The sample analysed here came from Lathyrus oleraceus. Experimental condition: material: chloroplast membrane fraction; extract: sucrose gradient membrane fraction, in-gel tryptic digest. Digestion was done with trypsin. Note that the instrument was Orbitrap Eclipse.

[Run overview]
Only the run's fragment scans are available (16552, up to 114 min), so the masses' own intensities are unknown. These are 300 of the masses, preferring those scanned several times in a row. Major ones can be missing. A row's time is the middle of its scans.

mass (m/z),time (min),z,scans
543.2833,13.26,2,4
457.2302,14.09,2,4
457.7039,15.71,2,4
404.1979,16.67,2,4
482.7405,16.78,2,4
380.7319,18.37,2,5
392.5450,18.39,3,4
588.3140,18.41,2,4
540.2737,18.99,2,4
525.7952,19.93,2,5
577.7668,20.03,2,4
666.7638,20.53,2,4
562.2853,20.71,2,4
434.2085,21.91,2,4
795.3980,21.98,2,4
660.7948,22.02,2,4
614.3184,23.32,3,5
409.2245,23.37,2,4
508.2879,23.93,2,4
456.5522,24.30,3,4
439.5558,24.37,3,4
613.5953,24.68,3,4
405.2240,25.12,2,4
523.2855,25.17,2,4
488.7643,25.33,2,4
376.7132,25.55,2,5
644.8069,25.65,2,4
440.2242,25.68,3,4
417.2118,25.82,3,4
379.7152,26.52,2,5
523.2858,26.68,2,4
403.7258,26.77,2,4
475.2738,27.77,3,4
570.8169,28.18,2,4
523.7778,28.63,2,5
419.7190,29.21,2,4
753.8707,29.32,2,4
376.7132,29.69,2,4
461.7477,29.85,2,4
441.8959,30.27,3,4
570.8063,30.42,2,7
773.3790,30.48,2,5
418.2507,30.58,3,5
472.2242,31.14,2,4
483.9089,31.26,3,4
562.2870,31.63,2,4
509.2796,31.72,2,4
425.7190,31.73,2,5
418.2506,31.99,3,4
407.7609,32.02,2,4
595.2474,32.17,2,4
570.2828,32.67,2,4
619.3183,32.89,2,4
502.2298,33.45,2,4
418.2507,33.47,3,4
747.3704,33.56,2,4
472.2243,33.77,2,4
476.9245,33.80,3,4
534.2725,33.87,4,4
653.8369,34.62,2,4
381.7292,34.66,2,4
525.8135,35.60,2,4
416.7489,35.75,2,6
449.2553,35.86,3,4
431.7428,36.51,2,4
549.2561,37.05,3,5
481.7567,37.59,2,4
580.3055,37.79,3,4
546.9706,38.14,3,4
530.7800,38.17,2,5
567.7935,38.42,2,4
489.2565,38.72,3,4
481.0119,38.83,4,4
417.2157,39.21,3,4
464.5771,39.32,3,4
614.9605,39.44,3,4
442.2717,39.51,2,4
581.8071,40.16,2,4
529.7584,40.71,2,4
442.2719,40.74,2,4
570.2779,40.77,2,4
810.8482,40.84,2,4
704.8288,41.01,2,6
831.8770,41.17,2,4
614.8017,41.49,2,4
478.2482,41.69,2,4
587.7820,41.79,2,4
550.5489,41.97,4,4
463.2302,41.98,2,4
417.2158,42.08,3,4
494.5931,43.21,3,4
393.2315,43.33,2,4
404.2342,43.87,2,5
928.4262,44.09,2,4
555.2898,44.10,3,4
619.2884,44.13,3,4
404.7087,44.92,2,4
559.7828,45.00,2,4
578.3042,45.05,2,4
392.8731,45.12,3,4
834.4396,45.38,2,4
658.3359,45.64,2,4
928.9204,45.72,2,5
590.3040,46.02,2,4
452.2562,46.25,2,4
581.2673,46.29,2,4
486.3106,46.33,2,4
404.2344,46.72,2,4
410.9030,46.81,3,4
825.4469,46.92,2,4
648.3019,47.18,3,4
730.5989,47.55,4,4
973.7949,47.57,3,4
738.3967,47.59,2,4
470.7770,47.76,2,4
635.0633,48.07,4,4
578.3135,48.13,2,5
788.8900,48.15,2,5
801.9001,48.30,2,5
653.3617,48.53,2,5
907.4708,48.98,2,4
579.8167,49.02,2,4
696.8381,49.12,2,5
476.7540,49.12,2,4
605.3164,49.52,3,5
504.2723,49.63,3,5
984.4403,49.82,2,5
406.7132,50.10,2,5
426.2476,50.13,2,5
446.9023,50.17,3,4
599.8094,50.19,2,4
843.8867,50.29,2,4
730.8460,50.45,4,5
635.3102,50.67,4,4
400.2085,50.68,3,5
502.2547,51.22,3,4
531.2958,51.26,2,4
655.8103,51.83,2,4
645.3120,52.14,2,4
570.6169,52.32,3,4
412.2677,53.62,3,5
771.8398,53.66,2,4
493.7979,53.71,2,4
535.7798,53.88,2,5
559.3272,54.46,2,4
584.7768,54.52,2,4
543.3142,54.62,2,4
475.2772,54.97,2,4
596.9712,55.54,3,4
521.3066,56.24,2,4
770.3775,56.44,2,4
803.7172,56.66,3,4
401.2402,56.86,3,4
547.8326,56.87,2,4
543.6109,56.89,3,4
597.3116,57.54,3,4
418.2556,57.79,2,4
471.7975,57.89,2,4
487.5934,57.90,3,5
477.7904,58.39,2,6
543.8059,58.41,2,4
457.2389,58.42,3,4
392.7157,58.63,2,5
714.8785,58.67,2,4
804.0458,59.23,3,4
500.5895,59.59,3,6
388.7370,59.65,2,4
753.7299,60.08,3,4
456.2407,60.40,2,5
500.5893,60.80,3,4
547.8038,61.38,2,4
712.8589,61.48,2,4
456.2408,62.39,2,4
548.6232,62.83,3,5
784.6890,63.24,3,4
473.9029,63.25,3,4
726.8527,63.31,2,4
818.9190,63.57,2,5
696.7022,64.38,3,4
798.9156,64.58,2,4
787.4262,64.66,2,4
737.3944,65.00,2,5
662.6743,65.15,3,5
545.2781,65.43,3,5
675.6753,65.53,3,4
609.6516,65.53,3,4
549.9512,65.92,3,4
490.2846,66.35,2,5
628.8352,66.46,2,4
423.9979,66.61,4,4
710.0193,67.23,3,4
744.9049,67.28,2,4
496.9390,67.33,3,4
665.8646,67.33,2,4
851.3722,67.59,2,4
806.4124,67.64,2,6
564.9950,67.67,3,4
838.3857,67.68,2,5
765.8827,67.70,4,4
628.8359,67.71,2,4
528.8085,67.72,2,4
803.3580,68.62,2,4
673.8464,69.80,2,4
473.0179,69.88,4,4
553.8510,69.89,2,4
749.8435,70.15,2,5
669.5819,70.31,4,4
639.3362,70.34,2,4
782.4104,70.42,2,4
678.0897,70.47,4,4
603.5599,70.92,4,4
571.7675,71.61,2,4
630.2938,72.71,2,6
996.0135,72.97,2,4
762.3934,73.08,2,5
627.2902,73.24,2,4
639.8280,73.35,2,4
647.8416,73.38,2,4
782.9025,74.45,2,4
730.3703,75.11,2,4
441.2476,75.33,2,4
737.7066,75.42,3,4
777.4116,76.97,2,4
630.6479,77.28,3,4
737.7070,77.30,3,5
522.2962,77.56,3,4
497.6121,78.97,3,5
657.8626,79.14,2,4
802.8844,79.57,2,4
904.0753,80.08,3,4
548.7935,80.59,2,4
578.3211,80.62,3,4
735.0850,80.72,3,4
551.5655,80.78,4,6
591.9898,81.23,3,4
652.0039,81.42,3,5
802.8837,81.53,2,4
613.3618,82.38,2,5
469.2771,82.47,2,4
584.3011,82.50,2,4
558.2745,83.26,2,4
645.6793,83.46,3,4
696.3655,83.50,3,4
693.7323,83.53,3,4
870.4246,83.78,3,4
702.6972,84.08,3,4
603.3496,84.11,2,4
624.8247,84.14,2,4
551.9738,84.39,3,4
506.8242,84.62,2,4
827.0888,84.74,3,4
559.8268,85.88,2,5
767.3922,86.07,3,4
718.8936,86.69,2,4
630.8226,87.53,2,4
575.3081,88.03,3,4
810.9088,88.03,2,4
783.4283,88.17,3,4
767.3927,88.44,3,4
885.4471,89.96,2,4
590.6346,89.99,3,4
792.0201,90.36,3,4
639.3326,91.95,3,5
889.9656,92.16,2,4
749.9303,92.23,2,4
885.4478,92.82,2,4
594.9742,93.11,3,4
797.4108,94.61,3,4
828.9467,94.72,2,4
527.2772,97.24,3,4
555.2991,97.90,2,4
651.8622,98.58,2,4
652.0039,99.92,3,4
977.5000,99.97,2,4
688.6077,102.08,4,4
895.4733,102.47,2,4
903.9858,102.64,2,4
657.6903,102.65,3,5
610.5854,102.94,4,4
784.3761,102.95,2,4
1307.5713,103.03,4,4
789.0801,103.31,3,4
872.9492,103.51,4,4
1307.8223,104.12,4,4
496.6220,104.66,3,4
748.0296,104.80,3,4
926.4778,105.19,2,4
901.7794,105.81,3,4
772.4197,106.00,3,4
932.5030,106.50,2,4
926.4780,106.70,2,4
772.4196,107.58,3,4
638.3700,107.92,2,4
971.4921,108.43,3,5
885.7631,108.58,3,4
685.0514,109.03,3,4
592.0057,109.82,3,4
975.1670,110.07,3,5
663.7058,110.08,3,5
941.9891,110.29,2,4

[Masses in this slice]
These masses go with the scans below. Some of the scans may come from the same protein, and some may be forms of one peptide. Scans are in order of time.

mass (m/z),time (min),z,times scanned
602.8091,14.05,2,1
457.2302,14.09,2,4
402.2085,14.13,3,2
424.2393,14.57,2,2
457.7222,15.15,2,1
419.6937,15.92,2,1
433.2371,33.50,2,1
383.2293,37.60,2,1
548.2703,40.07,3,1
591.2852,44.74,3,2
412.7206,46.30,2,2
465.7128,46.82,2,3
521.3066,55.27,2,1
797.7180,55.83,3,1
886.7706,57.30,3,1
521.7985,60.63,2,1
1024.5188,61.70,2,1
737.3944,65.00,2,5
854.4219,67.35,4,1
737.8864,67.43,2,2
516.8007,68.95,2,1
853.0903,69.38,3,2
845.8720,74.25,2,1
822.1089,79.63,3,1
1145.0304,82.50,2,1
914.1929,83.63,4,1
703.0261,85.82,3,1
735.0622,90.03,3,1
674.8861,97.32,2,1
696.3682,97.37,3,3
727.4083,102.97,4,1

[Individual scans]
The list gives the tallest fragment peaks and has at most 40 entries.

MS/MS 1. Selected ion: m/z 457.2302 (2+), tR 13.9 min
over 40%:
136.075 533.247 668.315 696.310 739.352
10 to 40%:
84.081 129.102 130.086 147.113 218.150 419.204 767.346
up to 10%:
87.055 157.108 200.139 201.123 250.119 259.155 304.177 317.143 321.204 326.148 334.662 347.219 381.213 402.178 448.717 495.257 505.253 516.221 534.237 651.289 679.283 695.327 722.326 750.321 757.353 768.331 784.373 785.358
Explained peaks:
| m/z | ion |
|---|---|
| 147.113 | y1 +K |
| 218.150 | y2 +A |
| 381.213 | y3 +Y |
| 495.257 | y4 +N |
| 757.353 | y6 +FD |
| 304.177 | b2 +RF |
| 419.204 | b3 +D |
| 533.247 | b4 +N |
| 696.310 | b5 +Y |
| 767.346 | b6 +A |
| 129.102 | y1-H2O |
| 130.086 | y1-NH3 |
| 200.139 | y2-H2O |
| 201.123 | y2-NH3 |
| 402.178 | b3-NH3 |
| 516.221 | b4-NH3 |
| 679.283 | b5-NH3 |
| 750.321 | b6-NH3 |
| 505.253 | a4 |
| 668.315 | a5 |
| 739.352 | a6 |
| 448.717 | precursor-NH3^2+ |
| 84.081 | Imm-K-NH3 |
| 87.055 | Imm-N |
| 136.075 | Imm-Y |
Candidate sequences:
* RFDNYAK (0.99)
Protein: Photosystem I reaction center subunit III (KIW84_014646, A0A9D5BNZ7)

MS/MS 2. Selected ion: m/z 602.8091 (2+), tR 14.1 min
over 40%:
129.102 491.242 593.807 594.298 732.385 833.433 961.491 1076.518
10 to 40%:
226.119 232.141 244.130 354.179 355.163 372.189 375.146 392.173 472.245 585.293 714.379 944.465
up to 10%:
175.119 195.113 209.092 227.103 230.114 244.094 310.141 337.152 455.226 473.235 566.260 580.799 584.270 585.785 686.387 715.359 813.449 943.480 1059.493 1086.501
Explained peaks:
| m/z | ion |
|---|---|
| 175.119 | y1 +R |
| 232.141 | y2 +G |
| 392.173 | y3 +C[+57.0215] |
| 491.242 | y4 +V |
| 732.385 | y6 +QI |
| 833.433 | y7 +T |
| 961.491 | y8 +Q |
| 1076.518 | y9 +D |
| 244.130 | b2 +KD |
| 372.189 | b3 +Q |
| 473.235 | b4 +T |
| 714.379 | b6 +QI |
| 813.449 | b7 +V |
| 375.146 | y3-NH3 |
| 715.359 | y6-NH3 |
| 943.480 | y8-H2O |
| 944.465 | y8-NH3 |
| 472.245 | y8-H2O^2+ |
| 1059.493 | y9-NH3 |
| 226.119 | b2-H2O |
| 227.103 | b2-NH3 |
| 354.179 | b3-H2O |
| 355.163 | b3-NH3 |
| 455.226 | b4-H2O |
| 584.270 | b5-NH3 |
| 686.387 | a6 |
| 593.807 | precursor-H2O^2+ |
| 594.298 | precursor-NH3^2+ |
| 230.114 | int. QT |
| 244.094 | int. DQ |
Candidate sequences:
* KDQTQIVC[+57.0215]GR (0.99)
Protein: Uncharacterized protein (KIW84_034425, A0A9D5B563)

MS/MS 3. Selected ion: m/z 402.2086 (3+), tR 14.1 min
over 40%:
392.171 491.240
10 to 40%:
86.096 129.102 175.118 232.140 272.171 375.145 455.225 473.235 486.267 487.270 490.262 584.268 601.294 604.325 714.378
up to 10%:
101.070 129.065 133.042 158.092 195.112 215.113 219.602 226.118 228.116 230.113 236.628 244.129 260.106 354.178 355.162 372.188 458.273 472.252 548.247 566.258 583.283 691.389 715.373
The same neutral mass as scan 2, at another charge and at about the same time. Recurring here: that scan's b2, b3, b4, b6, y1, y2, y3 and y4.
Explained peaks:
| m/z | ion |
|---|---|
| 175.118 | y1 +R |
| 232.140 | y2 +G |
| 392.171 | y3 +C[+57.0215] |
| 491.240 | y4 +V |
| 604.325 | y5 +I |
| 244.129 | b2 +KD |
| 372.188 | b3 +Q |
| 473.235 | b4 +T |
| 601.294 | b5 +Q |
| 714.378 | b6 +I |
| 158.092 | y1-NH3 |
| 215.113 | y2-NH3 |
| 375.145 | y3-NH3 |
| 226.118 | b2-H2O |
| 354.178 | b3-H2O |
| 355.162 | b3-NH3 |
| 455.225 | b4-H2O |
| 228.116 | b4-H2O^2+ |
| 583.283 | b5-H2O |
| 584.268 | b5-NH3 |
| 230.113 | int. QT |
| 260.106 | int. VC[+57.0215] |
| 86.096 | Imm-L/I |
| 101.070 | Imm-Q |
| 133.042 | Imm-C(cam) |
Candidate sequences:
* KDQTQIVC[+57.0215]GR (0.99)
Protein: Uncharacterized protein (KIW84_034425, A0A9D5B563)

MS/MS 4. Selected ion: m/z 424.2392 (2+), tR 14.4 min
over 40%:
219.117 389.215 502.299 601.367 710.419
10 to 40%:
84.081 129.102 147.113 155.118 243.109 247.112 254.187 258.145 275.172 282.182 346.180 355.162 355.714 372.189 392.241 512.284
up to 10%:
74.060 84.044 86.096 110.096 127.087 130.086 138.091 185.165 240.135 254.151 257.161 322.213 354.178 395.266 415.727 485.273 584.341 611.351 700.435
Explained peaks:
| m/z | ion |
|---|---|
| 147.113 | y1 +K |
| 275.172 | y2 +Q |
| 389.215 | y3 +N |
| 502.299 | y4 +I |
| 601.367 | y5 +V |
| 700.435 | y6 +V |
| 247.112 | b2 +M[+15.9949]V |
| 346.180 | b3 +V |
| 129.102 | y1-H2O |
| 130.086 | y1-NH3 |
| 257.161 | y2-H2O |
| 258.145 | y2-NH3 |
| 372.189 | y3-NH3 |
| 485.273 | y4-NH3 |
| 584.341 | y5-NH3 |
| 282.182 | b3-CH4SO |
| 395.266 | b4-CH4SO |
| 219.117 | a2 |
| 392.241 | precursor-CH4SO^2+ |
| 415.727 | precursor-NH3^2+ |
| 243.109 | int. NQ |
| 84.044 | Imm-Q-NH3 |
| 84.081 | Imm-K-NH3 |
| 86.096 | Imm-L/I |
Candidate sequences:
* M[+15.9949]VVINQK (0.99)
Protein: magnesium-protoporphyrin IX monomethyl ester (oxidative) cyclase (KIW84_032779, A0A9D4XUV2)

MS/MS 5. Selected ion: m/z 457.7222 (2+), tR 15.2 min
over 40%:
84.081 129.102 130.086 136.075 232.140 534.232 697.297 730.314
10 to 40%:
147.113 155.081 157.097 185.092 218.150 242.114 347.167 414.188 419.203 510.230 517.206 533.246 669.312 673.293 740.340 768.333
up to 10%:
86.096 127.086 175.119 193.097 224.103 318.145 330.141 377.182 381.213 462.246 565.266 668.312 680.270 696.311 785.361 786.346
Against scan 1, this peptide measures about 0.98 Da heavier. Recurring here: scan 1's b3, y1, y2 and y3. Shifted by that mass: scan 1's b4 to 534.232, b5 to 697.297, b6 to 768.333.
Explained peaks:
| m/z | ion |
|---|---|
| 147.113 | y1 +K |
| 218.150 | y2 +A |
| 381.213 | y3 +Y |
| 419.203 | b3 +RFD |
| 534.232 | b4 +N[+0.9840] |
| 697.297 | b5 +Y |
| 768.333 | b6 +A |
| 129.102 | y1-H2O |
| 130.086 | y1-NH3 |
| 517.206 | b4-NH3 |
| 680.270 | b5-NH3 |
| 740.340 | a6 |
| 84.081 | Imm-K-NH3 |
| 136.075 | Imm-Y |
Candidate sequences:
* RFDN[+0.9840]YAK (0.98)
Protein: Photosystem I reaction center subunit III (KIW84_014646, A0A9D5BNZ7)

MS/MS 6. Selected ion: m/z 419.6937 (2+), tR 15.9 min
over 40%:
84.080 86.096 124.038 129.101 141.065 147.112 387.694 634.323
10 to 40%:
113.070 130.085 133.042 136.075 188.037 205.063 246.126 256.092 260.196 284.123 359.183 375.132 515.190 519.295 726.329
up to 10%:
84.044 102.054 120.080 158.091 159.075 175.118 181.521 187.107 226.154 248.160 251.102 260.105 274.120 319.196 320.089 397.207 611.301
Explained peaks:
| m/z | ion |
|---|---|
| 147.112 | y1 +K |
| 260.196 | y2 +I |
| 519.295 | y4 +VC[+57.0215] |
| 634.323 | y5 +D |
| 205.063 | b2 +GM[+15.9949] |
| 320.089 | b3 +D |
| 129.101 | y1-H2O |
| 130.085 | y1-NH3 |
| 141.065 | b2-CH4SO |
| 256.092 | b3-CH4SO |
| 515.190 | b5-CH4SO |
| 387.694 | precursor-CH4SO^2+ |
| 375.132 | int. DVC[+57.0215] |
| 84.080 | Imm-K-NH3 |
| 86.096 | Imm-L/I |
| 133.042 | Imm-C(cam) |
Candidate sequences:
* GM[+15.9949]DVC[+57.0215]IK (0.95)
Protein: Large ribosomal subunit protein uL5c (KIW84_033537, A0A9D4XXV9)

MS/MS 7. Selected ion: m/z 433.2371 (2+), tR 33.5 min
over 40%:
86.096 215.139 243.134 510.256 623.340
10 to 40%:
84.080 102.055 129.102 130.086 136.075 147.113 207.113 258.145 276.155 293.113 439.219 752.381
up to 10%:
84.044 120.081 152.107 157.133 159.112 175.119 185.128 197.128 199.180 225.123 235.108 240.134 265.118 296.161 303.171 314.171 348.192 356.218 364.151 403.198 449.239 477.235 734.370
Explained peaks:
| m/z | ion |
|---|---|
| 147.113 | y1 +K |
| 276.155 | y2 +E |
| 439.219 | y3 +Y |
| 510.256 | y4 +A |
| 623.340 | y5 +I |
| 752.381 | y6 +E |
| 243.134 | b2 +LE |
| 356.218 | b3 +I |
| 129.102 | y1-H2O |
| 130.086 | y1-NH3 |
| 258.145 | y2-H2O |
| 303.171 | y5-H2O^2+ |
| 734.370 | y6-H2O |
| 225.123 | b2-H2O |
| 215.139 | a2 |
| 157.133 | int. IA-CO |
| 185.128 | int. IA |
| 207.113 | int. AY-CO |
| 235.108 | int. AY |
| 265.118 | int. YE-CO |
| 293.113 | int. YE |
| 296.161 | int. EIA-H2O |
| 314.171 | int. EIA |
| 348.192 | int. IAY |
| 364.151 | int. AYE |
| 477.235 | int. EIAY |
| 84.044 | Imm-E-H2O |
| 84.080 | Imm-K-NH3 |
| 86.096 | Imm-L/I |
| 102.055 | Imm-E |
| 136.075 | Imm-Y |
Candidate sequences:
* LEIAYEK (0.99)
Protein: SLH domain-containing protein (KIW84_012805, A0A9D5BIE7)

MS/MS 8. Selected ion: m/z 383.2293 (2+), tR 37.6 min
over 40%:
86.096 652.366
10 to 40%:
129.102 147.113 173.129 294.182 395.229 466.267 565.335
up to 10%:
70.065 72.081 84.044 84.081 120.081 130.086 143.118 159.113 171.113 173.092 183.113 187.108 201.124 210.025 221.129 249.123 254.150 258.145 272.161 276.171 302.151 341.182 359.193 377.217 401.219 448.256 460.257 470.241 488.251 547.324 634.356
Explained peaks:
| m/z | ion |
|---|---|
| 147.113 | y1 +K |
| 294.182 | y2 +F |
| 395.229 | y3 +T |
| 466.267 | y4 +A |
| 565.335 | y5 +V |
| 652.366 | y6 +S |
| 201.124 | b2 +IS |
| 129.102 | y1-H2O |
| 130.086 | y1-NH3 |
| 276.171 | y2-H2O |
| 377.217 | y3-H2O |
| 448.256 | y4-H2O |
| 547.324 | y5-H2O |
| 634.356 | y6-H2O |
| 183.113 | b2-H2O |
| 173.129 | a2 |
| 143.118 | int. VA-CO |
| 159.113 | int. SV-CO |
| 171.113 | int. VA |
| 173.092 | int. AT |
| 187.108 | int. SV |
| 221.129 | int. TF-CO |
| 249.123 | int. TF |
| 254.150 | int. VAT-H2O |
| 258.145 | int. SVA |
| 272.161 | int. VAT |
| 359.193 | int. SVAT |
| 72.081 | Imm-V |
| 84.081 | Imm-K-NH3 |
| 86.096 | Imm-L/I |
| 120.081 | Imm-F |
Candidate sequences:
* ISVATFK (0.99)
Protein: Large ribosomal subunit protein uL5c (KIW84_033537, A0A9D4XXV9)

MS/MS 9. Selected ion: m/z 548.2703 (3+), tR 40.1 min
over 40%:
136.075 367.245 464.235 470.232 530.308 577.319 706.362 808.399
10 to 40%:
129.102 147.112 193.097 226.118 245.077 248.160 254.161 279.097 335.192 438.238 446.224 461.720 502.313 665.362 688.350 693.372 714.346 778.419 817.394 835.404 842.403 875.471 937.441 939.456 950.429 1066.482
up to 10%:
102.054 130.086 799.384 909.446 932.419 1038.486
Explained peaks:
| m/z | ion |
|---|---|
| 147.112 | y1 +K |
| 248.160 | y2 +T |
| 335.192 | y3 +S |
| 464.235 | y4 +E |
| 577.319 | y5 +I |
| 706.362 | y6 +E |
| 835.404 | y7 +E |
| 950.429 | y8 +D |
| 254.161 | b2 +RP |
| 367.245 | b3 +I |
| 530.308 | b4 +Y |
| 693.372 | b5 +Y |
| 808.399 | b6 +D |
| 937.441 | b7 +E |
| 1066.482 | b8 +E |
| 129.102 | y1-H2O |
| 130.086 | y1-NH3 |
| 446.224 | y4-H2O |
| 688.350 | y6-H2O |
| 817.394 | y7-H2O |
| 932.419 | y8-H2O |
| 502.313 | a4 |
| 909.446 | a7 |
| 1038.486 | a8 |
| 245.077 | int. DE |
| 279.097 | int. YD |
| 102.054 | Imm-E |
| 136.075 | Imm-Y |
Candidate sequences:
* RPIYYDEEIESTK (0.99)
Protein: a variant or close relative of Uncharacterized protein (KIW84_040770, A0A9D5AKI6)

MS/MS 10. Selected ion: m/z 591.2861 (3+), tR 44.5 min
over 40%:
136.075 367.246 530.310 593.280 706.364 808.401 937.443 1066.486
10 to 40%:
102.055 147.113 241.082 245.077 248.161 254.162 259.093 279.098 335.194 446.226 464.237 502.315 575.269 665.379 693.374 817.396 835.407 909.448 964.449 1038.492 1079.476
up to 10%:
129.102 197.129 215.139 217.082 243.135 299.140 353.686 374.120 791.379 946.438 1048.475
Explained peaks:
| m/z | ion |
|---|---|
| 147.113 | y1 +K |
| 248.161 | y2 +T |
| 335.194 | y3 +S |
| 464.237 | y4 +E |
| 593.280 | y5 +E |
| 706.364 | y6 +I |
| 353.686 | y6^2+ |
| 835.407 | y7 +E |
| 964.449 | y8 +E |
| 1079.476 | y9 +D |
| 254.162 | b2 +RP |
| 367.246 | b3 +I |
| 530.310 | b4 +Y |
| 693.374 | b5 +Y |
| 808.401 | b6 +D |
| 937.443 | b7 +E |
| 1066.486 | b8 +E |
| 129.102 | y1-H2O |
| 446.226 | y4-H2O |
| 575.269 | y5-H2O |
| 817.396 | y7-H2O |
| 946.438 | y8-H2O |
| 791.379 | b6-NH3 |
| 1048.475 | b8-H2O |
| 502.315 | a4 |
| 665.379 | a5 |
| 909.448 | a7 |
| 1038.492 | a8 |
| 215.139 | int. EI-CO |
| 217.082 | int. ES |
| 241.082 | int. EE-H2O |
| 243.135 | int. EI |
| 245.077 | int. DE |
| 259.093 | int. EE |
| 279.098 | int. YD |
| 374.120 | int. DEE |
| 102.055 | Imm-E |
| 136.075 | Imm-Y |
Candidate sequences:
* RPIYYDEEIEESTK (0.99)
Protein: Uncharacterized protein (KIW84_040770, A0A9D5AKI6)

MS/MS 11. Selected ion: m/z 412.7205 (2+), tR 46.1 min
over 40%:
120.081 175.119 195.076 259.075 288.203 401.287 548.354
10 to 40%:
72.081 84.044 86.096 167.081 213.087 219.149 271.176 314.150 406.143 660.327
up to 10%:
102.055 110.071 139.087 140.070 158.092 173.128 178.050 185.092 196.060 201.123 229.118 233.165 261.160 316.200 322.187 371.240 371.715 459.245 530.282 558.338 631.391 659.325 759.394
Explained peaks: nothing assigned
Candidate sequences: no reliable match

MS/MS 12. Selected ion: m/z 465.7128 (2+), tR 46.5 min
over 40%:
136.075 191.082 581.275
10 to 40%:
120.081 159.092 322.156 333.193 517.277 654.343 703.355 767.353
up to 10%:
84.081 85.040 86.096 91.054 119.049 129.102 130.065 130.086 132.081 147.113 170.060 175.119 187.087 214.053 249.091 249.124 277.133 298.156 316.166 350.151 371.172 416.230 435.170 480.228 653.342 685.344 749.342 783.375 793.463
Explained peaks: nothing assigned
Candidate sequences: not identified

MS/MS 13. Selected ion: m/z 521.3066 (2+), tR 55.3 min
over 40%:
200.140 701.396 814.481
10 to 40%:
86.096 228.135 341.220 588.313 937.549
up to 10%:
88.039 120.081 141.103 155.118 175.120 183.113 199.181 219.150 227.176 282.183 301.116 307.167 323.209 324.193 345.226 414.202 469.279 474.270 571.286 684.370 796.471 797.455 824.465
Explained peaks:
| m/z | ion |
|---|---|
| 175.120 | y1 +R |
| 345.226 | y3 +GI |
| 474.270 | y4 +E |
| 588.313 | y5 +N |
| 701.396 | y6 +L |
| 814.481 | y7 +L |
| 228.135 | b2 +NI |
| 341.220 | b3 +L |
| 571.286 | y5-NH3 |
| 684.370 | y6-NH3 |
| 796.471 | y7-H2O |
| 797.455 | y7-NH3 |
| 323.209 | b3-H2O |
| 324.193 | b3-NH3 |
| 200.140 | a2 |
| 199.181 | int. IL-CO |
| 227.176 | int. IL |
| 301.116 | int. NEG |
| 414.202 | int. LNEG |
| 86.096 | Imm-L/I |
Candidate sequences:
* NILLNEGIR (0.99)
Protein: Photosystem II D2 protein (psbD, P06006)

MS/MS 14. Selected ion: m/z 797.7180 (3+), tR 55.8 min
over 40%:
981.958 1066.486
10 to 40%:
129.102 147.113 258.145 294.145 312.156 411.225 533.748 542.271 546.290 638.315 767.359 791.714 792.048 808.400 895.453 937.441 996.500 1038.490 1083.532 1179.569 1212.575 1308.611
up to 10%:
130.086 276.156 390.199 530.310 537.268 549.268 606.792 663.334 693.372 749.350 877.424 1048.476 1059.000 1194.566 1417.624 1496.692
Compared with scan 9, this peptide measures about 748.34 Da heavier. Shared peaks include that scan's b4, b5, b6, b7, b8 and y1. Shifted by that mass: scan 9's y2 to 996.500 (y8 here), y3 to 1083.532 (y9 here), y4 to 1212.575 (y10 here).
Explained peaks:
| m/z | ion |
|---|---|
| 147.113 | y1 +K |
| 276.156 | y2 +E |
| 390.199 | y3 +N |
| 537.268 | y4 +F |
| 638.315 | y5 +T |
| 767.359 | y6 +E |
| 895.453 | y7 +K |
| 996.500 | y8 +T |
| 1083.532 | y9 +S |
| 542.271 | y9^2+ |
| 1212.575 | y10 +E |
| 606.792 | y10^2+ |
| 663.334 | y11^2+ +I |
| 530.310 | b4 |
| 693.372 | b5 +Y |
| 808.400 | b6 +D |
| 937.441 | b7 +E |
| 1066.486 | b8 +E |
| 533.748 | b8^2+ |
| 1179.569 | b9 +I |
| 1308.611 | b10 +E |
| 1496.692 | b12 +ST |
| 877.424 | b14^2+ +KE |
| 129.102 | y1-H2O |
| 130.086 | y1-NH3 |
| 258.145 | y2-H2O |
| 749.350 | y6-H2O |
| 1194.566 | y10-H2O |
| 1048.476 | b8-H2O |
| 1038.490 | a8 |
| 791.714 | precursor-H2O^3+ |
| 792.048 | precursor-NH3^3+ |
Candidate sequences:
* RPIYYDEEIESTKETFNEK (0.99)
Protein: a variant or close relative of Uncharacterized protein (KIW84_040770, A0A9D5AKI6)

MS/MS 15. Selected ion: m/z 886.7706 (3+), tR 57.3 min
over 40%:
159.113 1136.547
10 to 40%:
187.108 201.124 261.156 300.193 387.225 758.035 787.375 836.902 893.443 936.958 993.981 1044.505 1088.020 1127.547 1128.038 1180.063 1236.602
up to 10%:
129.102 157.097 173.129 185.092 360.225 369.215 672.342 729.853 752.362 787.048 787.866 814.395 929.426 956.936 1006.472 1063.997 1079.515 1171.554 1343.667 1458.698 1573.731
Explained peaks:
| m/z | ion |
|---|---|
| 261.156 | y2 +NK |
| 360.225 | y3 +V |
| 1343.667 | y11 |
| 672.342 | y11^2+ |
| 1458.698 | y12 +D |
| 729.853 | y12^2+ |
| 1573.731 | y13 +D |
| 836.902 | y14^2+ +V |
| 893.443 | y15^2+ +L |
| 936.958 | y16^2+ +S |
| 993.981 | y17^2+ +N |
| 1044.505 | y18^2+ +T |
| 1088.020 | y19^2+ +S |
| 1136.547 | y20^2+ +P |
| 1180.063 | y21^2+ +S |
| 787.048 | y21^3+ |
| 1236.602 | y22^2+ +L |
| 187.108 | b2 +SV |
| 300.193 | b3 +L |
| 387.225 | b4 +S |
| 129.102 | y1-H2O |
| 1079.515 | y19-NH3^2+ |
| 1127.547 | y20-H2O^2+ |
| 1128.038 | y20-NH3^2+ |
| 1171.554 | y21-NH3^2+ |
| 369.215 | b4-H2O |
| 159.113 | a2 |
| 157.097 | int. SP-CO |
| 173.129 | int. LS-CO |
| 185.092 | int. SP |
| 201.124 | int. LS |
Candidate sequences:
* SVLSPSTNSLVDDQVRNENNEVNK (0.99)
Protein: SLH domain-containing protein (KIW84_012805, A0A9D5BIE7)

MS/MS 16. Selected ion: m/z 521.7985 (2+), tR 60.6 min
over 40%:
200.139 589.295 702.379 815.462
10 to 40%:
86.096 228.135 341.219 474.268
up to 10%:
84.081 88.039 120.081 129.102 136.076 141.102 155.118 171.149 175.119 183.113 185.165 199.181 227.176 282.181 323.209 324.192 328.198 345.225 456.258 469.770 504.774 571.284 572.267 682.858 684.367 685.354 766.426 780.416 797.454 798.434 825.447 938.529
Compared with scan 13, this peptide measures about 0.98 Da heavier. Shared peaks include scan 13's b2, b3, y1, y3 and y4. Moved by the same mass: that scan's y5 to 589.295, y6 to 702.379, y7 to 815.462.
Explained peaks:
| m/z | ion |
|---|---|
| 175.119 | y1 +R |
| 345.225 | y3 +GI |
| 474.268 | y4 +E |
| 589.295 | y5 +N[+0.9840] |
| 702.379 | y6 +L |
| 815.462 | y7 +L |
| 228.135 | b2 +NI |
| 341.219 | b3 +L |
| 328.198 | y3-NH3 |
| 456.258 | y4-H2O |
| 571.284 | y5-H2O |
| 572.267 | y5-NH3 |
| 684.367 | y6-H2O |
| 685.354 | y6-NH3 |
| 797.454 | y7-H2O |
| 798.434 | y7-NH3 |
| 323.209 | b3-H2O |
| 324.192 | b3-NH3 |
| 200.139 | a2 |
| 199.181 | int. IL-CO |
| 227.176 | int. IL |
| 86.096 | Imm-L/I |
Candidate sequences:
* NILLN[+0.9840]EGIR (0.99)
Protein: Photosystem II D2 protein (psbD, P06006)

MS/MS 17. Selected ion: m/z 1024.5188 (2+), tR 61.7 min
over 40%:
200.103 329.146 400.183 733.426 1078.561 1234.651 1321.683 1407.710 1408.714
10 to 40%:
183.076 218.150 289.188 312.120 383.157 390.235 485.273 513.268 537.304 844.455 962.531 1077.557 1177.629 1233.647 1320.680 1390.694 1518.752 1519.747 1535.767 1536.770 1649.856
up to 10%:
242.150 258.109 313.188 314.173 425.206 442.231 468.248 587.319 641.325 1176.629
Explained peaks:
| m/z | ion |
|---|---|
| 218.150 | y2 +AK |
| 289.188 | y3 +A |
| 390.235 | y4 +T |
| 537.304 | y5 +F |
| 733.426 | y7 +PV |
| 962.531 | y9 +TQ |
| 1077.557 | y10 +D |
| 1176.629 | y11 +V |
| 1233.647 | y12 +G |
| 1320.680 | y13 +S |
| 1407.710 | y14 +S |
| 1535.767 | y15 +Q |
| 200.103 | b2 +AQ |
| 329.146 | b3 +E |
| 400.183 | b4 +A |
| 513.268 | b5 +L |
| 641.325 | b6 +Q |
| 844.455 | y8-NH3 |
| 1390.694 | y14-NH3 |
| 1518.752 | y15-NH3 |
| 183.076 | b2-NH3 |
| 312.120 | b3-NH3 |
| 383.157 | b4-NH3 |
| 485.273 | a5 |
| 242.150 | int. LQ |
| 258.109 | int. QE |
| 313.188 | int. ALQ |
| 314.173 | int. EAL |
| 442.231 | int. QEAL |
| 587.319 | int. PVFTAA |
| 1078.561 | y10 isotope |
| 1177.629 | y11 isotope |
| 1234.651 | y12 isotope |
| 1519.747 | y15-NH3 isotope |
Candidate sequences:
* AQEALQSSGVDTQPVFTAAK (0.99)
Protein: Rhodanese domain-containing protein (KIW84_041506, A0A9D5ARN7)

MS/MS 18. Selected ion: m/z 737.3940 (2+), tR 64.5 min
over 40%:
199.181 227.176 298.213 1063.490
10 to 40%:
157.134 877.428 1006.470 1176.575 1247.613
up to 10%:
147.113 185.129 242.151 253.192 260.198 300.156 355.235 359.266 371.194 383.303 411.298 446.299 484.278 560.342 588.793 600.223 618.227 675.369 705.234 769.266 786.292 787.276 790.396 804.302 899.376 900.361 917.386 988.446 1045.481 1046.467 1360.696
Explained peaks:
| m/z | ion |
|---|---|
| 147.113 | y1 +K |
| 260.198 | y2 +I |
| 359.266 | y3 +V |
| 446.299 | y4 +S |
| 560.342 | y5 +N |
| 675.369 | y6 +D |
| 790.396 | y7 +D |
| 877.428 | y8 +S |
| 1006.470 | y9 +E |
| 1063.490 | y10 +G |
| 1176.575 | y11 +I |
| 588.793 | y11^2+ |
| 1247.613 | y12 +A |
| 1360.696 | y13 +L |
| 227.176 | b2 +IL |
| 298.213 | b3 +A |
| 411.298 | b4 +I |
| 1045.481 | y10-H2O |
| 1046.467 | y10-NH3 |
| 199.181 | a2 |
| 383.303 | a4 |
| 157.134 | int. LA-CO |
| 185.129 | int. LA |
| 242.151 | int. AIG |
| 300.156 | int. IGE |
| 355.235 | int. LAIG |
| 371.194 | int. AIGE |
Candidate sequences:
* ILAIGESDDNSVIK (0.99)
Protein: magnesium-protoporphyrin IX monomethyl ester (oxidative) cyclase (KIW84_032779, A0A9D4XUV2)

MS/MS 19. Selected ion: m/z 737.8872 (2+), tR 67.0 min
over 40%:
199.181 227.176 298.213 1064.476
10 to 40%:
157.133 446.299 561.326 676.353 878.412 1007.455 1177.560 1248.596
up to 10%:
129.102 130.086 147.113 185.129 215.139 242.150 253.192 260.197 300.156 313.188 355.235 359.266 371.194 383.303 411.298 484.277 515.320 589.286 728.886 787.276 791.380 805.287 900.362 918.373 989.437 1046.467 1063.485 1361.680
Compared with scan 18, this peptide measures about 0.99 Da heavier. Shared peaks include scan 18's b2, b3, b4, y1, y2, y3 and y4. Moved by the same mass: that scan's y5 to 561.326, y6 to 676.353, y7 to 791.380, y8 to 878.412, y9 to 1007.455.
Explained peaks:
| m/z | ion |
|---|---|
| 147.113 | y1 +K |
| 260.197 | y2 +I |
| 359.266 | y3 +V |
| 446.299 | y4 +S |
| 561.326 | y5 +N[+0.9840] |
| 676.353 | y6 +D |
| 791.380 | y7 +D |
| 878.412 | y8 +S |
| 1007.455 | y9 +E |
| 1064.476 | y10 +G |
| 1177.560 | y11 +I |
| 589.286 | y11^2+ |
| 1248.596 | y12 +A |
| 1361.680 | y13 +L |
| 227.176 | b2 +IL |
| 298.213 | b3 +A |
| 411.298 | b4 +I |
| 129.102 | y1-H2O |
| 130.086 | y1-NH3 |
| 989.437 | y9-H2O |
| 1046.467 | y10-H2O |
| 199.181 | a2 |
| 383.303 | a4 |
| 728.886 | precursor-H2O^2+ |
| 157.133 | int. LA-CO |
| 185.129 | int. LA |
| 242.150 | int. AIG |
| 300.156 | int. IGE |
| 355.235 | int. LAIG |
| 371.194 | int. AIGE |
Candidate sequences:
* ILAIGESDDN[+0.9840]SVIK (0.99)
Protein: magnesium-protoporphyrin IX monomethyl ester (oxidative) cyclase (KIW84_032779, A0A9D4XUV2)

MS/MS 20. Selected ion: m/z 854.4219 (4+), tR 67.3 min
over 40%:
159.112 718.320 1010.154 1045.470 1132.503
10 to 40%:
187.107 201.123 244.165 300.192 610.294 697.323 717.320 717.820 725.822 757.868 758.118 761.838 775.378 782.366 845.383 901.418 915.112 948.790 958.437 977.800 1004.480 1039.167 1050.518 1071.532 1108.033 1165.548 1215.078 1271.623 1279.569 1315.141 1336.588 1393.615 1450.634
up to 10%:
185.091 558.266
Relative to scan 15, this peptide measures about 756.37 Da heavier. Recurring here: scan 15's b2 and b3. Moved by the same mass, divided by the ion's charge: that scan's y11^2+ to 1050.518 (y18^2+ here), y12^2+ to 1108.033 (y19^2+ here), y14^2+ to 1215.078 (y21^2+ here), y15^2+ to 1271.623 (y22^2+ here), y16^2+ to 1315.141 (y23^2+ here).
Explained peaks:
| m/z | ion |
|---|---|
| 244.165 | y2 +PK |
| 775.378 | y7 |
| 1050.518 | y18^2+ |
| 1108.033 | y19^2+ +D |
| 1165.548 | y20^2+ +D |
| 1215.078 | y21^2+ +V |
| 1271.623 | y22^2+ +L |
| 1315.141 | y23^2+ +S |
| 915.112 | y24^3+ +N |
| 948.790 | y25^3+ +T |
| 977.800 | y26^3+ +S |
| 1010.154 | y27^3+ +P |
| 1039.167 | y28^3+ +S |
| 187.107 | b2 +SV |
| 300.192 | b3 +L |
| 159.112 | a2 |
| 185.091 | int. SP |
| 201.123 | int. LS |
Candidate sequences:
* SVLSPSTNSLVDDQVRNENNEVNKDISESPK (0.90)
Protein: SLH domain-containing protein (KIW84_012805, A0A9D5BIE7)

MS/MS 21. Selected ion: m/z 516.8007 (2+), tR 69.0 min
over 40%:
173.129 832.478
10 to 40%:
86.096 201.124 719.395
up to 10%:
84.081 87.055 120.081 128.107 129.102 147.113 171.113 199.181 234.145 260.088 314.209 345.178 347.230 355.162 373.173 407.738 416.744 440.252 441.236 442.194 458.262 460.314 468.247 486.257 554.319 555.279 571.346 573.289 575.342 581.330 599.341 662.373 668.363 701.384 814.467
Explained peaks:
| m/z | ion |
|---|---|
| 147.113 | y1 +K |
| 234.145 | y2 +S |
| 347.230 | y3 +L |
| 460.314 | y4 +L |
| 575.342 | y5 +D |
| 662.373 | y6 +S |
| 719.395 | y7 +G |
| 832.478 | y8 +L |
| 416.744 | y8^2+ |
| 201.124 | b2 +SI |
| 314.209 | b3 +L |
| 458.262 | b5 +GS |
| 573.289 | b6 +D |
| 129.102 | y1-H2O |
| 701.384 | y7-H2O |
| 814.467 | y8-H2O |
| 407.738 | y8-H2O^2+ |
| 440.252 | b5-H2O |
| 555.279 | b6-H2O |
| 668.363 | b7-H2O |
| 173.129 | a2 |
| 171.113 | int. LG |
| 260.088 | int. GSD |
| 373.173 | int. LGSD |
| 84.081 | Imm-K-NH3 |
| 86.096 | Imm-L/I |
Candidate sequences:
* SILGSDLLSK (0.99)
Protein: SLH domain-containing protein (KIW84_012805, A0A9D5BIE7)

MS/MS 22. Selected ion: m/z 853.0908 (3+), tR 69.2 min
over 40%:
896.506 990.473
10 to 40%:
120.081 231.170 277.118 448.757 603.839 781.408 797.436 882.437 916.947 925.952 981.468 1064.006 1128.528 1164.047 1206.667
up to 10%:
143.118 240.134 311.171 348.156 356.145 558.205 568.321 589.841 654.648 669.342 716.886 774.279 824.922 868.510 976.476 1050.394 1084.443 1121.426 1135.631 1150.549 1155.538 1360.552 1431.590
Explained peaks:
| m/z | ion |
|---|---|
| 231.170 | y2 +VI |
| 669.342 | b6 |
| 797.436 | b7 +K |
| 896.506 | b8 +V |
| 448.757 | b8^2+ |
| 1135.631 | b11 +PAA |
| 568.321 | b11^2+ |
| 1206.667 | b12 +A |
| 603.839 | b12^2+ |
| 716.886 | b14^2+ +PE |
| 781.408 | b15^2+ +E |
| 824.922 | b16^2+ +S |
| 882.437 | b17^2+ +D |
| 925.952 | b18^2+ +S |
| 990.473 | b19^2+ +E |
| 1064.006 | b20^2+ +F |
| 1128.528 | b21^2+ +E |
| 1164.047 | b22^2+ +A |
| 916.947 | b18-H2O^2+ |
| 981.468 | b19-H2O^2+ |
| 1155.538 | b22-NH3^2+ |
| 868.510 | a8 |
| 240.134 | int. PAA |
| 277.118 | int. EF |
| 311.171 | int. PAAA |
| 348.156 | int. FEA |
| 356.145 | int. PEE |
| 558.205 | int. PEESD |
| 120.081 | Imm-F |
Candidate sequences:
* LRGNNNKVPAAAPEESDSEFEAVI (0.99)
Protein: Uncharacterized protein (KIW84_040770, A0A9D5AKI6)

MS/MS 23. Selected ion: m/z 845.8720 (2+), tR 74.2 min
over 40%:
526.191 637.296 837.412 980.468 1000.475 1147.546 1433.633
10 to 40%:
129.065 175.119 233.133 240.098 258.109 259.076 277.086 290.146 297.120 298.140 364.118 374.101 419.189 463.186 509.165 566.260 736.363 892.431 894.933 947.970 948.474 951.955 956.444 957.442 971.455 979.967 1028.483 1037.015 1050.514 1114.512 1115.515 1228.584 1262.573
Explained peaks:
| m/z | ion |
|---|---|
| 175.119 | y1 +R |
| 290.146 | y2 +D |
| 419.189 | y3 +E |
| 566.260 | y4 +F |
| 637.296 | y5 +A |
| 736.363 | y6 +V |
| 837.412 | y7 +T |
| 1000.475 | y8 +Y |
| 1147.546 | y9 +F |
| 1262.573 | y10 +D |
| 1433.633 | y12 +GN |
| 258.109 | b2 +EQ |
| 240.098 | b2-H2O |
| 297.120 | b3-H2O |
| 526.191 | b5-H2O |
| 463.186 | int. AFED |
Candidate sequences:
* EQGNDFYTVAFEDR (0.99)
Protein: Uncharacterized protein (KIW84_040967, A0A9D4XBI3)

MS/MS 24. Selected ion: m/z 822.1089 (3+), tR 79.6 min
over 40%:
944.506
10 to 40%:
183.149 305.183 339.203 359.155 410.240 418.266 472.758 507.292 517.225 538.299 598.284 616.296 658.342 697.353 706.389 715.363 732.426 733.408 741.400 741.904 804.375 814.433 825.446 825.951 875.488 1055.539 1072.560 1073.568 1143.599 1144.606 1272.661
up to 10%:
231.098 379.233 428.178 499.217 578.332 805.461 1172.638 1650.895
Explained peaks: nothing assigned
Candidate sequences: unidentified
A peptide near this m/z would explain some peaks: TEQSAVVVPAPLQAQPDSQVLSAK (3+), giving b2 231.098, y3 305.183, b3 359.155, y4 418.266, b5 517.225, b6 616.296, b7 715.363, y7 732.426, b8 814.433, y9 944.506, y10 1072.560, y11 1143.599

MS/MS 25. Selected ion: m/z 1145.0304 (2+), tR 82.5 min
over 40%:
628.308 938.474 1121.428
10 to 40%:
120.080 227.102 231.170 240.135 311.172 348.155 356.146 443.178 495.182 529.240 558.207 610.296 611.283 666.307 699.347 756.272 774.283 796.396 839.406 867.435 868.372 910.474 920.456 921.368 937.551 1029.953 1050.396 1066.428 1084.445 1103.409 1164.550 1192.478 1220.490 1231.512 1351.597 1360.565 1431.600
Explained peaks:
| m/z | ion |
|---|---|
| 231.170 | y2 +VI |
| 1351.597 | y12 |
| 529.240 | b5 |
| 628.308 | b6 +V |
| 796.396 | b8 +PA |
| 867.435 | b9 +A |
| 938.474 | b10 +A |
| 1029.953 | b20^2+ |
| 610.296 | b6-H2O |
| 611.283 | b6-NH3 |
| 920.456 | b10-H2O |
| 910.474 | a10 |
| 227.102 | int. PE |
| 240.135 | int. PAA |
| 311.172 | int. PAAA |
| 348.155 | int. FEA |
| 356.146 | int. PEE |
| 443.178 | int. PEES |
| 558.207 | int. PEESD |
| 120.080 | Imm-F |
Candidate sequences:
* GN[+0.9840]NNKVPAAAPEESDSEFEAVI (0.30)
* GNN[+0.9840]NKVPAAAPEESDSEFEAVI (0.30)
* GNNN[+0.9840]KVPAAAPEESDSEFEAVI (0.25)
Protein: Uncharacterized protein (KIW84_040770, A0A9D5AKI6)

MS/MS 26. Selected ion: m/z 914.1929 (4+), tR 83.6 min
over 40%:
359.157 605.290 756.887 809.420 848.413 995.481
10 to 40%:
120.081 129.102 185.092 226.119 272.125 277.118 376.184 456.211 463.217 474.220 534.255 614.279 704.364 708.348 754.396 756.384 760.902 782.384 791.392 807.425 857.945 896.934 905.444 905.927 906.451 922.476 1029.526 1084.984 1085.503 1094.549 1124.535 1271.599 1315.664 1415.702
Explained peaks:
| m/z | ion |
|---|---|
| 376.184 | y3 +NDK |
| 463.217 | y4 +S |
| 534.255 | y5 +A |
| 605.290 | y6 +A |
| 704.364 | y7 +V |
| 791.392 | y8 +S |
| 848.413 | y9 +G |
| 995.481 | y10 +F |
| 1124.535 | y11 +E |
| 1271.599 | y12 +F |
| 922.476 | y27^3+ |
| 474.220 | b5 |
| 129.102 | y1-H2O |
| 359.157 | y3-NH3 |
| 185.092 | b2-H2O |
| 456.211 | b5-H2O |
| 226.119 | int. APG |
| 272.125 | int. AEA |
| 277.118 | int. FE |
| 120.081 | Imm-F |
Candidate sequences:
* TTAEAPGM[+15.9949]NGAVEVPRPTNTSVSVFEFGSVAASNDK (0.90)
Protein: Allyl alcohol dehydrogenase-like protein (KIW84_025105, A0A9D4YIK9)

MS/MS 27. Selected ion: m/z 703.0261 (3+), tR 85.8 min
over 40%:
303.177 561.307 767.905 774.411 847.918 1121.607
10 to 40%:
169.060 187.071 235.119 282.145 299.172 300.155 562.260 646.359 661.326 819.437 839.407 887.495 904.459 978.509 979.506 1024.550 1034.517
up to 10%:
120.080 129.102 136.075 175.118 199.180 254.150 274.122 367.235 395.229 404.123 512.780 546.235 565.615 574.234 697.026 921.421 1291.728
Explained peaks:
| m/z | ion |
|---|---|
| 175.118 | y1 +R |
| 303.177 | y2 +Q |
| 562.260 | y5 +SGD |
| 661.326 | y6 +V |
| 774.411 | y7 +I |
| 887.495 | y8 +L |
| 1024.550 | y9 +H |
| 512.780 | y9^2+ |
| 1121.607 | y10 +P |
| 561.307 | y10^2+ |
| 646.359 | y12^2+ +GL |
| 767.905 | y15^2+ +GAD |
| 847.918 | y16^2+ +C[+57.0215] |
| 904.459 | y17^2+ +L |
| 187.071 | b2 +Q[+0.9840]G |
| 300.155 | b3 +L |
| 839.407 | y16-NH3^2+ |
| 169.060 | b2-H2O |
| 282.145 | b3-H2O |
| 395.229 | b4-H2O |
| 697.026 | precursor-H2O^3+ |
| 235.119 | int. PH |
| 274.122 | int. LC[+57.0215] |
| 404.123 | int. C[+57.0215]GAD |
Candidate sequences:
* Q[+0.9840]GLLC[+57.0215]GADGLPHLIVSGDQR (0.98)
Protein: Photosystem I reaction center subunit III (KIW84_014646, A0A9D5BNZ7)

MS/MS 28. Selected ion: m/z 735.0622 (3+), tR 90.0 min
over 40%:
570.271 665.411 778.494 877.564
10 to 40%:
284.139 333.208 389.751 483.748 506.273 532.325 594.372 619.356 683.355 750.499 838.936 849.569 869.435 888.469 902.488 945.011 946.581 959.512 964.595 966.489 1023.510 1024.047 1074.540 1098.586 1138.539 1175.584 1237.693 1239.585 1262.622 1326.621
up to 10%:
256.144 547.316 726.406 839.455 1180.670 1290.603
Explained peaks:
| m/z | ion |
|---|---|
| 570.271 | y4 |
| 683.355 | y5 +I |
| 869.435 | y6 +W |
| 966.489 | y7 +P |
| 483.748 | y7^2+ |
| 1023.510 | y8 +G |
| 594.372 | b6 |
| 665.411 | b7 +A |
| 333.208 | b7^2+ |
| 778.494 | b8 +L |
| 389.751 | b8^2+ |
| 877.564 | b9 +V |
| 964.595 | b10 +S |
| 506.273 | y4-CH4SO |
| 619.356 | y5-CH4SO |
| 902.488 | y7-CH4SO |
| 959.512 | y8-CH4SO |
| 946.581 | b10-H2O |
| 750.499 | a8 |
| 849.569 | a9 |
| 256.144 | int. PW-CO |
| 284.139 | int. PW |
Candidate sequences:
* LGRPAVALVSTNGPWITFM[+15.9949]R as its M+1 isotope (0.90)
Protein: Uncharacterized protein (KIW84_054176, A0A9D5AHZ8)

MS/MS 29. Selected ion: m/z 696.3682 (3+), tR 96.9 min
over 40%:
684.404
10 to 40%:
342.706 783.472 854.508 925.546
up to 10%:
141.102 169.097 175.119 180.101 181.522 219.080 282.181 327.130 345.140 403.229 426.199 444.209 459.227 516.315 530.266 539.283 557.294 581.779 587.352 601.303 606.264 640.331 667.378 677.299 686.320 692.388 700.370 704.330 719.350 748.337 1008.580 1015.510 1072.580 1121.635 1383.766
Explained peaks:
| m/z | ion |
|---|---|
| 175.119 | y1 +R |
| 403.229 | y3 +LD |
| 516.315 | y4 +I |
| 587.352 | y5 +A |
| 684.404 | y6 +P |
| 342.706 | y6^2+ |
| 783.472 | y7 +V |
| 854.508 | y8 +A |
| 925.546 | y9 +A |
| 1072.580 | y10 +M[+15.9949] |
| 1383.766 | y13 +PTL |
| 692.388 | y13^2+ |
| 345.140 | b4 |
| 444.209 | b5 +V |
| 557.294 | b6 +L |
| 704.330 | b7 +M[+15.9949] |
| 1015.510 | b10 +PTL |
| 667.378 | y6-NH3 |
| 1008.580 | y10-CH4SO |
| 327.130 | b4-H2O |
| 426.199 | b5-H2O |
| 539.283 | b6-H2O |
| 640.331 | b7-CH4SO |
| 686.320 | b7-H2O |
| 141.102 | int. PA-CO |
| 169.097 | int. PA |
| 219.080 | int. M[+15.9949]A |
| 282.181 | int. PAI |
| 459.227 | int. LM[+15.9949]PT |
| 530.266 | int. PTLM[+15.9949]A |
| 601.303 | int. PTLM[+15.9949]AA |
Candidate sequences:
* GDATVLM[+15.9949]PTLM[+15.9949]AAVPAILDR (0.99)
Protein: Long chain acyl-CoA synthetase 9 (KIW84_061175, A0A9D5A3T3)

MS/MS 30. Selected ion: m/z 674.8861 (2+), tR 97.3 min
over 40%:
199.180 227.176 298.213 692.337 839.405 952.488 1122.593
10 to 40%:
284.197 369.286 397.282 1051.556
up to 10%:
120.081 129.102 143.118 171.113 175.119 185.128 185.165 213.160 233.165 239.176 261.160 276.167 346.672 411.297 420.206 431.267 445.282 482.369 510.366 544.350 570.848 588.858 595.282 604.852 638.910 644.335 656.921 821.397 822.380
Explained peaks:
| m/z | ion |
|---|---|
| 175.119 | y1 +R |
| 595.282 | y5 |
| 692.337 | y6 +P |
| 346.672 | y6^2+ |
| 839.405 | y7 +F |
| 420.206 | y7^2+ |
| 952.488 | y8 +I |
| 1051.556 | y9 +V |
| 1122.593 | y10 +A |
| 227.176 | b2 +LI |
| 298.213 | b3 +A |
| 397.282 | b4 +V |
| 510.366 | b5 +I |
| 821.397 | y7-H2O |
| 822.380 | y7-NH3 |
| 199.180 | a2 |
| 369.286 | a4 |
| 482.369 | a5 |
| 143.118 | int. AV-CO |
| 171.113 | int. AV |
| 185.128 | int. IA |
| 185.165 | int. VI-CO |
| 213.160 | int. VI |
| 233.165 | int. IF-CO |
| 261.160 | int. IF |
| 284.197 | int. IAV |
| 431.267 | int. AVIF |
| 120.081 | Imm-F |
Candidate sequences:
* LIAVIFPSFGER (0.99)
Protein: Cysteine synthase (KIW84_032860, A0A9D5B2F3)

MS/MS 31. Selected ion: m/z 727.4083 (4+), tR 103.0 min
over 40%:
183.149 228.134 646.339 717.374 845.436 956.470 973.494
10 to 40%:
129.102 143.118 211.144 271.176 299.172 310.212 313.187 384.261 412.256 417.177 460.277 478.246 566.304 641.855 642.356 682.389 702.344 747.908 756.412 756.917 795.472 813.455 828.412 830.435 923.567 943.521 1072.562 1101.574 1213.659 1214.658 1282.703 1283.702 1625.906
Explained peaks:
| m/z | ion |
|---|---|
| 460.277 | y4 |
| 646.339 | y6 +GE |
| 717.374 | y7 +A |
| 845.436 | y8 +Q |
| 973.494 | y9 +Q |
| 1072.562 | y10 +V |
| 1282.703 | y12 +PI |
| 641.855 | y12^2+ |
| 813.455 | y23^3+ |
| 228.134 | b3 +VAG |
| 299.172 | b4 +A |
| 412.256 | b5 +I |
| 682.389 | b8 +GNV |
| 795.472 | b9 +L |
| 923.567 | b10 +K |
| 756.412 | b16^2+ |
| 129.102 | y1-H2O |
| 828.412 | y8-NH3 |
| 956.470 | y9-NH3 |
| 478.246 | y9-H2O^2+ |
| 747.908 | b16-NH3^2+ |
| 143.118 | a2 |
| 271.176 | a4 |
| 384.261 | a5 |
| 183.149 | int. LP-CO |
| 211.144 | int. LP |
| 310.212 | int. PIV |
| 313.187 | int. AGAI |
| 417.177 | int. PGFD |
| 642.356 | y12^2+ isotope |
| 756.917 | b16^2+ isotope |
| 1283.702 | y12 isotope |
Candidate sequences:
* VAGAIGNVLKPGFDTALPIVQQAGEEALK (0.99)
Protein: Rhodanese domain-containing protein (KIW84_041506, A0A9D5ARN7)

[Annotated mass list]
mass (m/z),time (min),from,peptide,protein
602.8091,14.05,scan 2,KDQTQIVC[+57.0215]GR,Uncharacterized protein (A0A9D5B563)
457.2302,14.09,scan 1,RFDNYAK,Photosystem I reaction center subunit III (A0A9D5BNZ7)
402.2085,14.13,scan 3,KDQTQIVC[+57.0215]GR,Uncharacterized protein (A0A9D5B563)
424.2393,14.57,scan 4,M[+15.9949]VVINQK,magnesium-protoporphyrin IX monomethyl ester (oxidative) cyclase (A0A9D4XUV2)
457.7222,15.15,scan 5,RFDN[+0.9840]YAK,Photosystem I reaction center subunit III (A0A9D5BNZ7)
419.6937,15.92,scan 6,GM[+15.9949]DVC[+57.0215]IK,Large ribosomal subunit protein uL5c (A0A9D4XXV9)
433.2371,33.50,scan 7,LEIAYEK,SLH domain-containing protein (A0A9D5BIE7)
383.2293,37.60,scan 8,ISVATFK,Large ribosomal subunit protein uL5c (A0A9D4XXV9)
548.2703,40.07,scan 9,RPIYYDEEIESTK,a variant or close relative of Uncharacterized protein (A0A9D5AKI6)
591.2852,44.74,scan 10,RPIYYDEEIEESTK,Uncharacterized protein (A0A9D5AKI6)
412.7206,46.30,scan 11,unknown,-
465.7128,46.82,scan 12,unknown,-
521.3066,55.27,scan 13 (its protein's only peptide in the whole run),NILLNEGIR,psbD (rests on one peptide)
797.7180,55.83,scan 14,RPIYYDEEIESTKETFNEK,a variant or close relative of Uncharacterized protein (A0A9D5AKI6)
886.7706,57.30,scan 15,SVLSPSTNSLVDDQVRNENNEVNK,SLH domain-containing protein (A0A9D5BIE7)
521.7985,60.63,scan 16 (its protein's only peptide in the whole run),NILLN[+0.9840]EGIR,psbD (rests on one peptide)
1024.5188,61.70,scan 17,AQEALQSSGVDTQPVFTAAK,Rhodanese domain-containing protein (A0A9D5ARN7)
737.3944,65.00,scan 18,ILAIGESDDNSVIK,magnesium-protoporphyrin IX monomethyl ester (oxidative) cyclase (A0A9D4XUV2)
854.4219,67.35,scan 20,SVLSPSTNSLVDDQVRNENNEVNKDISESPK,SLH domain-containing protein (A0A9D5BIE7)
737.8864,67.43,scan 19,ILAIGESDDN[+0.9840]SVIK,magnesium-protoporphyrin IX monomethyl ester (oxidative) cyclase (A0A9D4XUV2)
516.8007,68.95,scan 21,SILGSDLLSK,SLH domain-containing protein (A0A9D5BIE7)
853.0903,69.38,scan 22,LRGNNNKVPAAAPEESDSEFEAVI,Uncharacterized protein (A0A9D5AKI6)
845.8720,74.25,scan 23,EQGNDFYTVAFEDR,Uncharacterized protein (A0A9D4XBI3)
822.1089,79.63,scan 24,unknown,-
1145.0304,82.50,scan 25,GN[+0.9840]NNKVPAAAPEESDSEFEAVI (site uncertain),Uncharacterized protein (A0A9D5AKI6)
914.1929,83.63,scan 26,TTAEAPGM[+15.9949]NGAVEVPRPTNTSVSVFEFGSVAASNDK,Allyl alcohol dehydrogenase-like protein (A0A9D4YIK9)
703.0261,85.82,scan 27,Q[+0.9840]GLLC[+57.0215]GADGLPHLIVSGDQR,Photosystem I reaction center subunit III (A0A9D5BNZ7)
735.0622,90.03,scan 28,LGRPAVALVSTNGPWITFM[+15.9949]R as its M+1 isotope,Uncharacterized protein (A0A9D5AHZ8)
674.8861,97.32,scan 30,LIAVIFPSFGER,Cysteine synthase (A0A9D5B2F3)
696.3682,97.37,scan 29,GDATVLM[+15.9949]PTLM[+15.9949]AAVPAILDR,Long chain acyl-CoA synthetase 9 (A0A9D5A3T3)
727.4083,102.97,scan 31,VAGAIGNVLKPGFDTALPIVQQAGEEALK,Rhodanese domain-containing protein (A0A9D5ARN7)

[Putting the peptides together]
- Scans 1, 5 and 27: 2 peptides of Photosystem I reaction center subunit III (KIW84_014646, A0A9D5BNZ7). These scans cover residues 155-181 of its 257 residues.
- Scans 4, 18 and 19: 2 peptides of magnesium-protoporphyrin IX monomethyl ester (oxidative) cyclase (KIW84_032779, A0A9D4XUV2). These scans cover residues 344-364 of its 404 residues.
- Scans 6 and 8: 2 peptides of Large ribosomal subunit protein uL5c (KIW84_033537, A0A9D4XXV9). These scans cover residues 135-141 and 213-219 of its 272 residues.
- Scans 7, 15, 20 and 21: 4 peptides of SLH domain-containing protein (KIW84_012805, A0A9D5BIE7). These scans cover residues 387-427 and 773-779 of its 983 residues.
- Scans 9, 10, 14, 22 and 25: 5 peptides of Uncharacterized protein (KIW84_040770, A0A9D5AKI6) or of its close relatives.
- Scans 17 and 31: 2 peptides of Rhodanese domain-containing protein (KIW84_041506, A0A9D5ARN7). These scans cover residues 93-121 and 134-153 of its 389 residues.